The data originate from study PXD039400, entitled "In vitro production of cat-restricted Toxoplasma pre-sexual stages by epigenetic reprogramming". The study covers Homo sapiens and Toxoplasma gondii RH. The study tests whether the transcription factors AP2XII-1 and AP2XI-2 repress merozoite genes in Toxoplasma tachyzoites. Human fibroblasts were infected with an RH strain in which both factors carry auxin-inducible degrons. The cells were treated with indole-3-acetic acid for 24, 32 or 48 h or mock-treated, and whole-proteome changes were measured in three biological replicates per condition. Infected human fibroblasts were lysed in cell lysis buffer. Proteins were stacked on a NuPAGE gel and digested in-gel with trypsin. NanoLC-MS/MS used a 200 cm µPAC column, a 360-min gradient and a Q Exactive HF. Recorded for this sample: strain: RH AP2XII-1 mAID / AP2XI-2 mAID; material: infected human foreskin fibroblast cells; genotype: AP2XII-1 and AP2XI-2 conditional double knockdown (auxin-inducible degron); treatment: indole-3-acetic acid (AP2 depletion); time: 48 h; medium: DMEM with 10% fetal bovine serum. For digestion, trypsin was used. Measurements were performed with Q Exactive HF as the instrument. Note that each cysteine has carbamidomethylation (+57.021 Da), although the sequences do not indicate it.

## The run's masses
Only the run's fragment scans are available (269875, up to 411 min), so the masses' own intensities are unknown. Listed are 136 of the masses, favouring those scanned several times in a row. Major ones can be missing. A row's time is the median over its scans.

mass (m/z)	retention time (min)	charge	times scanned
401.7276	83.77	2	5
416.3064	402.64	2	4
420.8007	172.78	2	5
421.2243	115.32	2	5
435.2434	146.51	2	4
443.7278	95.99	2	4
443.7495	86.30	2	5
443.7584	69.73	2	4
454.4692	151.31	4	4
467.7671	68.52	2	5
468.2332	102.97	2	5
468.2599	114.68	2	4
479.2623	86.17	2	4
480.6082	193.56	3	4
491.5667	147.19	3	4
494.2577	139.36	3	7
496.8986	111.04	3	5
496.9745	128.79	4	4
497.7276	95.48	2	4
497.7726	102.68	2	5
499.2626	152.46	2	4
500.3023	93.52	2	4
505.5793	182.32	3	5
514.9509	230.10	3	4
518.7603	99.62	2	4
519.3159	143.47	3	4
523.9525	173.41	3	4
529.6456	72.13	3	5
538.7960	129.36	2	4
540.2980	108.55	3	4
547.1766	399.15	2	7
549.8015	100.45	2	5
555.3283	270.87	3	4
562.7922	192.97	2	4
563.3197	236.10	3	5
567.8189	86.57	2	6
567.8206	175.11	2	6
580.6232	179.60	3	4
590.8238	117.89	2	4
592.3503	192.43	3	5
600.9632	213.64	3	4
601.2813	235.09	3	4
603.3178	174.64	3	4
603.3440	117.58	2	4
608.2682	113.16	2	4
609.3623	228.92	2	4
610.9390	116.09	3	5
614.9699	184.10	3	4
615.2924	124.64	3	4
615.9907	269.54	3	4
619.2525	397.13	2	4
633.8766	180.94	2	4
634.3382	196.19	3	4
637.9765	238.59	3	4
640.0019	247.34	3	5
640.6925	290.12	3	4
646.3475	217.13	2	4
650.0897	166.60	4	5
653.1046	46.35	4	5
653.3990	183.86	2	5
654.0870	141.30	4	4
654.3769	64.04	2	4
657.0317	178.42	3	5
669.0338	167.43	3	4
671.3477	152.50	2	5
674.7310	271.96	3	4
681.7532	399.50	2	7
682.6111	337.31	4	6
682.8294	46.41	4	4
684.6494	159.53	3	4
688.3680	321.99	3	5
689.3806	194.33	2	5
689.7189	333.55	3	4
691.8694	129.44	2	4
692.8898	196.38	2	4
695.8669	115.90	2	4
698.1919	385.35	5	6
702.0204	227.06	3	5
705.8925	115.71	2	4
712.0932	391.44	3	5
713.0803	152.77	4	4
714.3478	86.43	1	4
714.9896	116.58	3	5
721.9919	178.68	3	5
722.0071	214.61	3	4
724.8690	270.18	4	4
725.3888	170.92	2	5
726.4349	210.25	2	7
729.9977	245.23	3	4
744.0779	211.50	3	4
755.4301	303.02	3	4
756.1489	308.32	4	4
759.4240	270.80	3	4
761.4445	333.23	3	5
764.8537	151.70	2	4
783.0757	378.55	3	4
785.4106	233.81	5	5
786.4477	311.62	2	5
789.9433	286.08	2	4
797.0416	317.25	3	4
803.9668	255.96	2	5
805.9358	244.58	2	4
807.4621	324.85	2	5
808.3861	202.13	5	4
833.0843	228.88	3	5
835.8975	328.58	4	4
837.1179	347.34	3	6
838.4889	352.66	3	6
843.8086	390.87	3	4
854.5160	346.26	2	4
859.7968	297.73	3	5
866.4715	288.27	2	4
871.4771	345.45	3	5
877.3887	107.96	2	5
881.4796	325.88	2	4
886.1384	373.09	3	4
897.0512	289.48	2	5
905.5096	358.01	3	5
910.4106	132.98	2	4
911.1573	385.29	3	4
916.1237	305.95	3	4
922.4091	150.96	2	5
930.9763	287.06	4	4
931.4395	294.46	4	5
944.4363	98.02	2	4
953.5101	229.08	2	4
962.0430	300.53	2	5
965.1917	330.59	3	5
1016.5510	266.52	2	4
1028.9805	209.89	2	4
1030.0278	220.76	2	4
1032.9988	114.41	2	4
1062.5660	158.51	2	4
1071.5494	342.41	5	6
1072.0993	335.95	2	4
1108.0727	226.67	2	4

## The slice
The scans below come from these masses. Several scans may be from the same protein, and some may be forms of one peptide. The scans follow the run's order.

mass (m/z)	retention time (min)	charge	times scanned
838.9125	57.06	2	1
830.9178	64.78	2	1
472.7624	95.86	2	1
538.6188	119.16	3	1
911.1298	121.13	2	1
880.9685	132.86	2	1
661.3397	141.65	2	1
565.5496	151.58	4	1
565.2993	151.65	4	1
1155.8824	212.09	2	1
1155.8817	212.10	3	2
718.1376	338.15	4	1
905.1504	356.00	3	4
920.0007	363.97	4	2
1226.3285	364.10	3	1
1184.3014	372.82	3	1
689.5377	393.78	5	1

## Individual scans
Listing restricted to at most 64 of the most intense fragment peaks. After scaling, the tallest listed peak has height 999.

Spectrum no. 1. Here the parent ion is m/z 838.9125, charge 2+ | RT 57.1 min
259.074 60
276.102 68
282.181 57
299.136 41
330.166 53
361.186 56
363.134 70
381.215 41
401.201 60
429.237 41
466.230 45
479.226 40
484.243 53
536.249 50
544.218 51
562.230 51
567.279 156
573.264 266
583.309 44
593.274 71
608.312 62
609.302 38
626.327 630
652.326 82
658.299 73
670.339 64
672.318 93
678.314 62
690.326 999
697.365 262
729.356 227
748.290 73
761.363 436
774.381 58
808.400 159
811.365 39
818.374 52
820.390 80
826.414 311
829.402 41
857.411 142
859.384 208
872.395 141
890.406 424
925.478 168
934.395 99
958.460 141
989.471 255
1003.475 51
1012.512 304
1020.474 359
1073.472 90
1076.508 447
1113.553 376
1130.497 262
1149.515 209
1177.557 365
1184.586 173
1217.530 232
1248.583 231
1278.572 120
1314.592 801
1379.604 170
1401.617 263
Candidate: VSLEATSVEAPGGGM(+15.99)QK 0.99
From: Anamorsin homolog (TGVEG_216900, B9Q0C2, Toxoplasma gondii)
Marked peaks:
y7	690.326
y7-CH4SO	626.327
y11	1076.508
y8	761.363
y9	890.406
y12-CH4SO	1113.553
y12	1177.557
y11-CH4SO	1012.512
y8-CH4SO	697.365
y10	989.471
y13	1248.583
y10-CH4SO	925.478
y9-H2O	872.395
y6	593.274
b7-H2O	670.339
int SLEA	401.201
b3-H2O	282.181
int SLE	330.166
int PGGGM(+15.99)Q	544.218
y5	536.249
b6-H2O	583.309
b4	429.237
y4	479.226

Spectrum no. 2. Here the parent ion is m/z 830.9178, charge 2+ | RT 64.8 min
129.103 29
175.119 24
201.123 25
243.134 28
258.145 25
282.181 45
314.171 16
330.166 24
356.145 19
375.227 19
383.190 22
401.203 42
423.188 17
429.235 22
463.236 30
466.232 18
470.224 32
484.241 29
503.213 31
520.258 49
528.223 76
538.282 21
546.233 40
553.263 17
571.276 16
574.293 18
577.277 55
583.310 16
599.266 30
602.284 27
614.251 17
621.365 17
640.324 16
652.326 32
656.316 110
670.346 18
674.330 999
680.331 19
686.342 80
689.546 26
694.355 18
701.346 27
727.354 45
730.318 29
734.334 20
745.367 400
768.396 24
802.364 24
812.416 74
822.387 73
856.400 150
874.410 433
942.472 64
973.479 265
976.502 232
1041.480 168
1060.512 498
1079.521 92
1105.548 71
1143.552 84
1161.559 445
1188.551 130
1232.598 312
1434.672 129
Relative to scan 1, this peptide measures about 15.99 Da lighter. Shared peaks include scan 1's b4. Shifted by that mass: scan 1's y4 to 463.236, y5 to 520.258, y6 to 577.277, y7 to 674.330, y8 to 745.367.
Candidate: VSLEATSVEAPGGGMQK 0.99
From: Anamorsin homolog (TGVEG_216900, B9Q0C2, Toxoplasma gondii)
Marked peaks:
y7	674.330
y11	1060.512
y12	1161.559
y9	874.410
y8	745.367
y13	1232.598
y10	973.479
y9-H2O	856.400
y12-H2O	1143.552
int PGGGMQ	528.223
y6	577.277
y5	520.258
b3-H2O	282.181
int SLEA	401.203
y4	463.236
y1-H2O	129.103
int LE	243.134
y2-NH3	258.145
int SL	201.123
int SLE	330.166
b4	429.235
b7-H2O	670.346
b6-H2O	583.310
int LEA	314.171
Probable co-eluting peptide: KVEEAEPEEFVVEK, 2+, precursor 831.42. Ions: y3 375.227, y5 621.365, b6 686.342, y8 976.502, b9 1041.480, y9 1105.548, b10 1188.551, y12 1434.672

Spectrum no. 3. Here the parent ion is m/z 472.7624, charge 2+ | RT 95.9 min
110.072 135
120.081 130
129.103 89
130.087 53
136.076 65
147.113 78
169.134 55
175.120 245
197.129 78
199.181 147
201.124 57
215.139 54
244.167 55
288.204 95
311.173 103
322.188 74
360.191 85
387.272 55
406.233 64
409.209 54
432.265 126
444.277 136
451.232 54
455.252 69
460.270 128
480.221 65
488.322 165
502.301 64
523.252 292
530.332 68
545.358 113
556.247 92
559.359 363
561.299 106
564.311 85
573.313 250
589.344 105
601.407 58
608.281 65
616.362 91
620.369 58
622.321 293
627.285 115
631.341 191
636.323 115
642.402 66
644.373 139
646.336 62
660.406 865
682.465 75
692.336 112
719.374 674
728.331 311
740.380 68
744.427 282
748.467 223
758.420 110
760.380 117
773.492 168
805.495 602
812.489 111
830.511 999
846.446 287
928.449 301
Candidate: no reliable match

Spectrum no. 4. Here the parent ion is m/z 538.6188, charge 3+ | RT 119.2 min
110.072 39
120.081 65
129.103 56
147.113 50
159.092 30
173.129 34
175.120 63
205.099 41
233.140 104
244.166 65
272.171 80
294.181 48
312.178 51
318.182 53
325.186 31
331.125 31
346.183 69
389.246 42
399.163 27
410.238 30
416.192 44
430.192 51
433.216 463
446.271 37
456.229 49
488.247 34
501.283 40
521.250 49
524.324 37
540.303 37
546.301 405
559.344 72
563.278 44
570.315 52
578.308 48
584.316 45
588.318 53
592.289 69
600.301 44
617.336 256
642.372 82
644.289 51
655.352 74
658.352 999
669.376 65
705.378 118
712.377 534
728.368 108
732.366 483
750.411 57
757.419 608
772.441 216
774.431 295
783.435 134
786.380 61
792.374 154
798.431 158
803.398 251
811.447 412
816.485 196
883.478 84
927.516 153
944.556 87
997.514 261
Candidate: KPTWAAGVADALSGNR 0.99
From: Anamorsin homolog (TGVEG_216900, B9Q0C2, Toxoplasma gondii)
Marked peaks:
b7	712.377
y7	732.366
y4	433.216
b8	811.447
y5	546.301
b10	997.514
y6	617.336
y8	803.398
b6	655.352
y3	346.183
y1	175.120
y8-NH3	786.380
b5	584.316
y4-NH3	416.192
y6-NH3	600.301
imm W	159.092
Probable co-eluting peptide: FGLVGLSEPR, 2+, precursor 537.80. Ions: b2 205.099, y2 272.171, b3 318.182, y4 488.247, y6 658.352, y7 757.419

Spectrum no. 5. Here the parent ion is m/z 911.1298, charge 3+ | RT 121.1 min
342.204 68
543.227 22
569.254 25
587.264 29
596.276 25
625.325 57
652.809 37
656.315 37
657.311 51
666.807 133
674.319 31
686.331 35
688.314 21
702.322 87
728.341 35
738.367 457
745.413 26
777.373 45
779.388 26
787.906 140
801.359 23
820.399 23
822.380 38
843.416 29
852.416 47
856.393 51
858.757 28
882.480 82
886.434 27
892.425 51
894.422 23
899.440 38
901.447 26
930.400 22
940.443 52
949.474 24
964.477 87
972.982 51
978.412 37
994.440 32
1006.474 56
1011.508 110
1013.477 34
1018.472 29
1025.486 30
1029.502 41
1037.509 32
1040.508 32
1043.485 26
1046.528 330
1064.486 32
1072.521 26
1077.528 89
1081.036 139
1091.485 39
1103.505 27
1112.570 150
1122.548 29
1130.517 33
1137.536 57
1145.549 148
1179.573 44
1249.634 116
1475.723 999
Candidate: no reliable match

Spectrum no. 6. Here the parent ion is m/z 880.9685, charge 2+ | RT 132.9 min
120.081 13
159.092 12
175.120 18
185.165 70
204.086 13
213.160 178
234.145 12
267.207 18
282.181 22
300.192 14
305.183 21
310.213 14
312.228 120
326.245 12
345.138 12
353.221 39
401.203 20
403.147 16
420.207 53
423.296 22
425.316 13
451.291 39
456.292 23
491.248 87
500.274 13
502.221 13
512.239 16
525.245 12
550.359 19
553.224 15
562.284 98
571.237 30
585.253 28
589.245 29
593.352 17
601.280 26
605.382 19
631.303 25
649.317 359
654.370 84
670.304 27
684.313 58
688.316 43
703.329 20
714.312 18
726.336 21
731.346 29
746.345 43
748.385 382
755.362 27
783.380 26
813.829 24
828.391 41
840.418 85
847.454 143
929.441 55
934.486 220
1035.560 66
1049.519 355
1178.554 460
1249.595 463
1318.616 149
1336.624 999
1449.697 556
Candidate: VLVLSAEDSVVSAADASK 0.99
From: Anamorsin homolog (TGVEG_216900, B9Q0C2, Toxoplasma gondii)
Marked peaks:
y14	1336.624
y15	1449.697
y13	1249.595
y12	1178.554
y8	748.385
y7	649.317
y11	1049.519
y10	934.486
b2	213.160
y14-H2O	1318.616
y9	847.454
b3	312.228
y6	562.284
y5	491.248
a2	185.165
y4	420.207
y7-H2O	631.303
int VLS-H2O	282.181
y3	305.183
int LSAE	401.203
int SAED	403.147
int VLS	300.192
b4	425.316
int LVL	326.245
y2	234.145
int SAAD	345.138

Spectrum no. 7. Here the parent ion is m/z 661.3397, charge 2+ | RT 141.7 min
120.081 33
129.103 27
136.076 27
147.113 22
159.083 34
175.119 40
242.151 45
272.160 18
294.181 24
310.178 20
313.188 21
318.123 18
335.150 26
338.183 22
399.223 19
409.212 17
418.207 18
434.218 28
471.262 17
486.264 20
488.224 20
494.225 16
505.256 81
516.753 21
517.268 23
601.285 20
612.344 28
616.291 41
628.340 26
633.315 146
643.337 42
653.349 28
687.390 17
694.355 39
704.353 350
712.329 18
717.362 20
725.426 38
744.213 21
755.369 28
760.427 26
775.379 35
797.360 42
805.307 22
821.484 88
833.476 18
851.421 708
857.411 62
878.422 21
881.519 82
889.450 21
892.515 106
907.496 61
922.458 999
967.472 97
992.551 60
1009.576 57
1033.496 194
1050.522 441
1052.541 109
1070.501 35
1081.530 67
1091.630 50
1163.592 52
Candidate: SALQAFAQAVCR 0.99
From: Anamorsin homolog (TGVEG_216900, B9Q0C2, Toxoplasma gondii)
Marked peaks:
y8	922.458
y7	851.421
y9	1050.522
y6	704.353
y9-NH3	1033.496
y5	633.315
y4	505.256
y10	1163.592
int LQ	242.151
y5-NH3	616.291
y1	175.119
imm F	120.081
y3	434.218
y2	335.150
int ALQ	313.188
y4-NH3	488.224
int QAFA	418.207
y2-NH3	318.123
b3	272.160
b5	471.262

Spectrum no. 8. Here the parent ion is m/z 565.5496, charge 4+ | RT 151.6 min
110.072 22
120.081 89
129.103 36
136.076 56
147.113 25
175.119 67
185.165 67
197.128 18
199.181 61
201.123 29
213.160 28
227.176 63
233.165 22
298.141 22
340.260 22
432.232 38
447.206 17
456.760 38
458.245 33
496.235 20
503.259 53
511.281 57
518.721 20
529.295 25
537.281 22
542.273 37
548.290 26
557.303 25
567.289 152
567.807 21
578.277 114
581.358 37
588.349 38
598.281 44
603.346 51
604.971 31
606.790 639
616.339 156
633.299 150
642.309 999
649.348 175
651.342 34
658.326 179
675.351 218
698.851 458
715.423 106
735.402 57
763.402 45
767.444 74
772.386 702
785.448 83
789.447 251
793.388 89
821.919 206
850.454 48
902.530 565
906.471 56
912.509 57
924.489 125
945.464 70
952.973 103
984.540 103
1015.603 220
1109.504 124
Candidate: LVAAGGFVFLAGGSGEREEVHR as its M+1 isotope 0.90
From: Anamorsin homolog (TGVEG_216900, B9Q0C2, Toxoplasma gondii)
Marked peaks:
y12²⁺	642.309
y14²⁺	772.386
y11²⁺	606.790
y13²⁺	698.851
y15²⁺	821.919
y12-H2O²⁺	633.299
y10²⁺	578.277
imm F	120.081
y1	175.119
a2	185.165
y11-NH3²⁺	598.281
b2	213.160
imm H	110.072

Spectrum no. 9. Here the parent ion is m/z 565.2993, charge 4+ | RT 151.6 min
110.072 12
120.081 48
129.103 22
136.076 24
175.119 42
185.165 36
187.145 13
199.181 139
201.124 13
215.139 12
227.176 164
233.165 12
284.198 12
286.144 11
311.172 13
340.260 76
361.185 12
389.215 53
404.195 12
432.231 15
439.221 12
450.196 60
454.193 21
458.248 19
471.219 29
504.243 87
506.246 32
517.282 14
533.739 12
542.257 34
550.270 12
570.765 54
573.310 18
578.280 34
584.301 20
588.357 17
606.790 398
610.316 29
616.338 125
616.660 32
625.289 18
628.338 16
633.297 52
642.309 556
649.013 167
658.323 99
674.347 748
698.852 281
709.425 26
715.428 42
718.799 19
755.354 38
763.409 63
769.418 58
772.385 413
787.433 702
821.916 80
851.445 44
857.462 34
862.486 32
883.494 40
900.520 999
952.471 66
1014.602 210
Candidate: LVAAGGFVFLAGGSGEREEVHR 0.90
From: Anamorsin homolog (TGVEG_216900, B9Q0C2, Toxoplasma gondii)
Marked peaks:
y12²⁺	642.309
y14²⁺	772.385
y11²⁺	606.790
y13²⁺	698.852
y15²⁺	821.916
y18²⁺	952.471
y12-H2O²⁺	633.297
imm F	120.081
b18-NH3²⁺	851.445
y1	175.119
a2	185.165
y10²⁺	578.280
b9	862.486
imm H	110.072
b3	284.198
int GGFV	361.185
Probable co-eluting peptide: ILLLGLDNAGK, 2+, precursor 563.85. Ions: b2 227.176, b3 340.260, y4 389.215, y5 504.243, y7 674.347, y8 787.433, y9 900.520

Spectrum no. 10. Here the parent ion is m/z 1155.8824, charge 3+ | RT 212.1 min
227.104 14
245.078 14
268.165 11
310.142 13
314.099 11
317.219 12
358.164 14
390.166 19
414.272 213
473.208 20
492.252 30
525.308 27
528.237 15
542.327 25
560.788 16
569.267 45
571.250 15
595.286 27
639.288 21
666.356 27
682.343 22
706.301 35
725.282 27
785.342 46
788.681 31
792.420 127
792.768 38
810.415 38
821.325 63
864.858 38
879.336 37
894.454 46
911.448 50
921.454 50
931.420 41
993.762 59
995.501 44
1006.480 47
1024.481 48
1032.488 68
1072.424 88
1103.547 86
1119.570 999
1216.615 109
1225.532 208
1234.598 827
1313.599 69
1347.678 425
Candidate: GALPNGTAQTDGDDFIDESTLIDPTESYQPLGK 0.90
From: Anamorsin homolog (TGVEG_216900, B9Q0C2, Toxoplasma gondii)
Marked peaks:
y10	1119.570
y11	1234.598
y12	1347.678
y4	414.272
y7	792.420
y8	921.454
b10	911.448
int PNGTAQ	569.267
b9	810.415
int PTESYQ	706.301
b6-H2O	492.252
y5-NH3	525.308
y5	542.327
b8	682.343
int DE	245.078
y3	317.219
int PLG	268.165

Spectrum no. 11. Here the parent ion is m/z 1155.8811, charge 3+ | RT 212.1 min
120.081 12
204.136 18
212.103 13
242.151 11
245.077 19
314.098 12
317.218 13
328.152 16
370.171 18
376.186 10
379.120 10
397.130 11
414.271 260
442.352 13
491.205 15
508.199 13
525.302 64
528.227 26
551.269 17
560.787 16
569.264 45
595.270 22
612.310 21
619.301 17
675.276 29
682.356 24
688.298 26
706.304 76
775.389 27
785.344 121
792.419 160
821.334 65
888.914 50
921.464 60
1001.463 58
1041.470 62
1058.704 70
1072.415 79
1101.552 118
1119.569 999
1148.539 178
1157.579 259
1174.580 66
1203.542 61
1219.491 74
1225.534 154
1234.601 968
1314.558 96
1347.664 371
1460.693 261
Same precursor as scan 10 and at about the same time. The peaks in common include that scan's b8, y3, y4, y7, y8, y10, y11 and y12.
Candidate: GALPNGTAQTDGDDFIDESTLIDPTESYQPLGK 0.90
From: Anamorsin homolog (TGVEG_216900, B9Q0C2, Toxoplasma gondii)
Marked peaks:
y10	1119.569
y11	1234.601
y12	1347.664
y4	414.271
y7	792.419
y10-H2O	1101.552
int PTESYQ	706.304
y5-NH3	525.302
y8	921.464
y7-NH3	775.389
b8	682.356
int DE	245.077
y2	204.136
int PNGT	370.171
int PTE	328.152
y3	317.218
int PN	212.103
imm F	120.081
b3	242.151
int DFI	376.186

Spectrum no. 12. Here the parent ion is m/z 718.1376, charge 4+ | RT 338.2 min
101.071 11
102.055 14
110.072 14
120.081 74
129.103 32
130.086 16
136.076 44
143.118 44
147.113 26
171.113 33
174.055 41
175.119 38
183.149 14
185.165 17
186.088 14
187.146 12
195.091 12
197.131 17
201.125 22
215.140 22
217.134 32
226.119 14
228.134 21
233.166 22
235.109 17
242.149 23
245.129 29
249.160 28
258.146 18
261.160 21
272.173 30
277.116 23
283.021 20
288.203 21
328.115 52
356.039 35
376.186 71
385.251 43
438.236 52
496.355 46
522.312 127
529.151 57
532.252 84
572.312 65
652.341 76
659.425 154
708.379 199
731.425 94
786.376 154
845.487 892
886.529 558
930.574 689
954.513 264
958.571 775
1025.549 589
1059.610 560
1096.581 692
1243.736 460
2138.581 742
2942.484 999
Candidate: RLLIYEGLVSAQDSEVAAFVADHLPR 0.90
From: Anamorsin homolog (TGVEG_216900, B9Q0C2, Toxoplasma gondii)
Marked peaks:
b7	845.487
b8	958.571
y10	1096.581
a8	930.574
y9	1025.549
y8	954.513
y6	708.379
b5	659.425
y4	522.312
imm F	120.081
b4	496.355
imm Y	136.076
int GL-CO	143.118
y3	385.251
y1	175.119
int GL	171.113
y2	272.173
int VAA	242.149
int VSA	258.146
imm H	110.072
imm E	102.055
imm Q	101.071

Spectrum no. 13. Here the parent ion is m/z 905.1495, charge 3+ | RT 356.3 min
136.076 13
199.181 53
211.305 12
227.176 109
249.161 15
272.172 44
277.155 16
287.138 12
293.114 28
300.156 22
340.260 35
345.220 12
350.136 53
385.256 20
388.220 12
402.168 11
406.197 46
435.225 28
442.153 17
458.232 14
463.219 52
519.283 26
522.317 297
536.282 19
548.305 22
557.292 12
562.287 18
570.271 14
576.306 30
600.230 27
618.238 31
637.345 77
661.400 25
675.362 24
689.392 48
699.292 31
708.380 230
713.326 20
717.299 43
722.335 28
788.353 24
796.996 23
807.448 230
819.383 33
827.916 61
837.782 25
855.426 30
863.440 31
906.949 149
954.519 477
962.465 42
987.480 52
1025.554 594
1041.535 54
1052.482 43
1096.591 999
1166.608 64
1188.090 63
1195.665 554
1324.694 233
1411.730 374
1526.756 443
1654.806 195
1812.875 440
Against scan 12, the neutral mass is about 156.09 Da lighter. Recurring here: scan 12's y2, y3, y4, y6, y8, y9 and y10. Shifted by that mass: scan 12's b4 to 340.260 (b3 here), b7 to 689.392 (b6 here).
Candidate: LLIYEGLVSAQDSEVAAFVADHLPR 0.99
From: Anamorsin homolog (TGVEG_216900, B9Q0C2, Toxoplasma gondii)
Marked peaks:
y10	1096.591
y9	1025.554
y11	1195.665
y8	954.519
y14	1526.756
y17	1812.875
y13	1411.730
y4	522.317
y12	1324.694
y7	807.448
y6	708.380
y15	1654.806
y17²⁺	906.949
b2	227.176
y5	637.345
y15²⁺	827.916
y20²⁺	1041.535
a2	199.181
int YEG	350.136
int IYEG	463.219
b6	689.392
int IYE	406.197
y2	272.172
b3	340.260
y16²⁺	863.440
int YE	293.114
int LIYE	519.283
int EGL	300.156
y3	385.256
int IY	277.155
int IY-CO	249.161
imm Y	136.076
int SAQ	287.138

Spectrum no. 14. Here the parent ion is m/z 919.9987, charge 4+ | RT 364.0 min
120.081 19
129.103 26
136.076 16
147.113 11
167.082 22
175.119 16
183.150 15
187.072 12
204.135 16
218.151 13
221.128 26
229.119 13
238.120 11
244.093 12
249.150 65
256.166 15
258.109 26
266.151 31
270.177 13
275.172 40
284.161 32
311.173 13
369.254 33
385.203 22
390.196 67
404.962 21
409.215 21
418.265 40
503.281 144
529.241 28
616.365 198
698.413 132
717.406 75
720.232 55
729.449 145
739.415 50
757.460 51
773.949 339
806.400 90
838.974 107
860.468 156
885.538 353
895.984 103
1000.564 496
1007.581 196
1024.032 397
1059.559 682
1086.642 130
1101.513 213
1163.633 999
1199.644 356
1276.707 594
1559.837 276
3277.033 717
Candidate: KDTVLTVLHPDTIIENAADAPSVLYDGVLILDAGK 0.99
From: Anamorsin homolog (TGVEG_216900, B9Q0C2, Toxoplasma gondii)
Marked peaks:
y11	1163.633
b20²⁺	1059.559
y12	1276.707
y10	1000.564
b19²⁺	1024.032
y9	885.538
b14²⁺	773.949
y6	616.365
b9	1007.581
y7	729.449
y5	503.281
b10-H2O	1086.642
b13²⁺	717.406
y4	390.196
b7	757.460
y3	275.172
int PSV	284.161
int PSV-H2O	266.151
int AAD	258.109
y1-H2O	129.103
y2	204.135
imm Y	136.076
int LD	229.119
int EN	244.093
int AD	187.072
y1	147.113

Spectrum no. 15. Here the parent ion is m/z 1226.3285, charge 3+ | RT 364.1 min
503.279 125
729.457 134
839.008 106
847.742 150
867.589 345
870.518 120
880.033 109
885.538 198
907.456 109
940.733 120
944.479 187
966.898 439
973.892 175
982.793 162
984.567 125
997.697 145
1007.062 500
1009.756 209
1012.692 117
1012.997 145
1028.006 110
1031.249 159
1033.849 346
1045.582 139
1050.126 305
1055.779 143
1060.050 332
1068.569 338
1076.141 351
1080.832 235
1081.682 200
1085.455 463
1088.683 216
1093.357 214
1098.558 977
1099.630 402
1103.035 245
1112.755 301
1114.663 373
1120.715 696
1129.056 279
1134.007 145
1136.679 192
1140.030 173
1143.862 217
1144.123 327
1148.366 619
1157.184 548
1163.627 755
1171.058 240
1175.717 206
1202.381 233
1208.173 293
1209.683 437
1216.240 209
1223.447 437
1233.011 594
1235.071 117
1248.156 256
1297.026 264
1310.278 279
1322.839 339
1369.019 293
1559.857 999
Same neutral mass as scan 14, in a different charge state and at about the same time. The peaks in common include scan 14's y5, y7, y9 and y11.
Candidate: KDTVLTVLHPDTIIENAADAPSVLYDGVLILDAGK 0.60
From: Anamorsin homolog (TGVEG_216900, B9Q0C2, Toxoplasma gondii), if the peptide is right
Marked peaks:
y15	1559.857
y11	1163.627
y9	885.538
y7	729.457
y5	503.279
b8	870.518

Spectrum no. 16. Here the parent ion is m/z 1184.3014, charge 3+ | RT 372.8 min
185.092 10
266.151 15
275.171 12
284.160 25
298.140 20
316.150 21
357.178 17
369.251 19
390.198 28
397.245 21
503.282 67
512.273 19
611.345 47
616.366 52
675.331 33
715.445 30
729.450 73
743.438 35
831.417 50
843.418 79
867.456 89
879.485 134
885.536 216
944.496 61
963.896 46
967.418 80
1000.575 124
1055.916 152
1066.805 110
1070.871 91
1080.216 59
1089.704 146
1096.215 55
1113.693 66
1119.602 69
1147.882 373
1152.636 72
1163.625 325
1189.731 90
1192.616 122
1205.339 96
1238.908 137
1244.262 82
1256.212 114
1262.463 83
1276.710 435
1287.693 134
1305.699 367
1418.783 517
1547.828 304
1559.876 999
Candidate: DTVLTVLHPDTIIENAADAPSVLYDGVLILDAGK as its M+2 isotope 0.85; alternatively DTVLTVLHPDTIIEN(+0.98)AADAPSVLYDGVLILDAGK as its M+1 isotope 0.15
Deamidation and a 13C precursor both add about 1 Da.
From: Anamorsin homolog (TGVEG_216900, B9Q0C2, Toxoplasma gondii)
Marked peaks (best match):
y15	1559.876
b13	1418.783
y12	1276.710
b12	1305.699
y11	1163.625
b14	1547.828
y9	885.536
b12-H2O	1287.693
b8	879.485
y10	1000.575
b11	1192.616
y7	729.450
y5	503.282
y19²⁺	944.496
y6	616.366
b6-H2O	611.345
int PSVLYD	675.331
y4	390.198
int PSV	284.160
int PSVL	397.245
b3	316.150
b3-H2O	298.140
b5-H2O	512.273
int IEN	357.178
int PSV-H2O	266.151
y3	275.171
int PS	185.092

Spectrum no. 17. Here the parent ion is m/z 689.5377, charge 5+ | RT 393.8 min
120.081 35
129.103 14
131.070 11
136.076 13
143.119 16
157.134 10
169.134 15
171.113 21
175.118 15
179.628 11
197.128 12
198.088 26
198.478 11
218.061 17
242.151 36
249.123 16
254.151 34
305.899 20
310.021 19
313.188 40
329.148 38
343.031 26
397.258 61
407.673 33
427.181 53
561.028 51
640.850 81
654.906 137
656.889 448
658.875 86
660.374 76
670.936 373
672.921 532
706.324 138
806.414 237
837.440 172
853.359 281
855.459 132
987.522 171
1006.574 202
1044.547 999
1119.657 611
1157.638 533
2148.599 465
Candidate: no reliable match

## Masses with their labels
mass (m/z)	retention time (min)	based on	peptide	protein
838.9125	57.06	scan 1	VSLEATSVEAPGGGM(+15.99)QK	TGVEG_216900
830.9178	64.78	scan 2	VSLEATSVEAPGGGMQK	TGVEG_216900
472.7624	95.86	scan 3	unknown	-
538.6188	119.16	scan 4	KPTWAAGVADALSGNR	TGVEG_216900
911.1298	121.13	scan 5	unknown	-
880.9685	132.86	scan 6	VLVLSAEDSVVSAADASK	TGVEG_216900
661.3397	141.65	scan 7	SALQAFAQAVCR	TGVEG_216900
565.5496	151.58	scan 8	LVAAGGFVFLAGGSGEREEVHR as its M+1 isotope	TGVEG_216900
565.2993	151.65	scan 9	LVAAGGFVFLAGGSGEREEVHR	TGVEG_216900
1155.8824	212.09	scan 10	GALPNGTAQTDGDDFIDESTLIDPTESYQPLGK	TGVEG_216900
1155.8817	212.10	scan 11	GALPNGTAQTDGDDFIDESTLIDPTESYQPLGK	TGVEG_216900
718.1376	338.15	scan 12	RLLIYEGLVSAQDSEVAAFVADHLPR	TGVEG_216900
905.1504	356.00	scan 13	LLIYEGLVSAQDSEVAAFVADHLPR	TGVEG_216900
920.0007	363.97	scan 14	KDTVLTVLHPDTIIENAADAPSVLYDGVLILDAGK	TGVEG_216900
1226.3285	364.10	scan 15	KDTVLTVLHPDTIIENAADAPSVLYDGVLILDAGK (uncertain)	TGVEG_216900, if the peptide is right
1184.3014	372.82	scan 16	DTVLTVLHPDTIIENAADAPSVLYDGVLILDAGK as its M+2 isotope	TGVEG_216900
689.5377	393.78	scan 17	unknown	-

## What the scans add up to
- Scans 1, 2, 4, 6, 7, 8, 9, 10, 11, 12, 13, 14 and 16: 10 peptides of Anamorsin homolog (TGVEG_216900, B9Q0C2, Toxoplasma gondii). These scans cover residues 142-194, 215-248, 252-277, 288-336 and 408-424 of its 443 residues. Scan 15 may belong here too.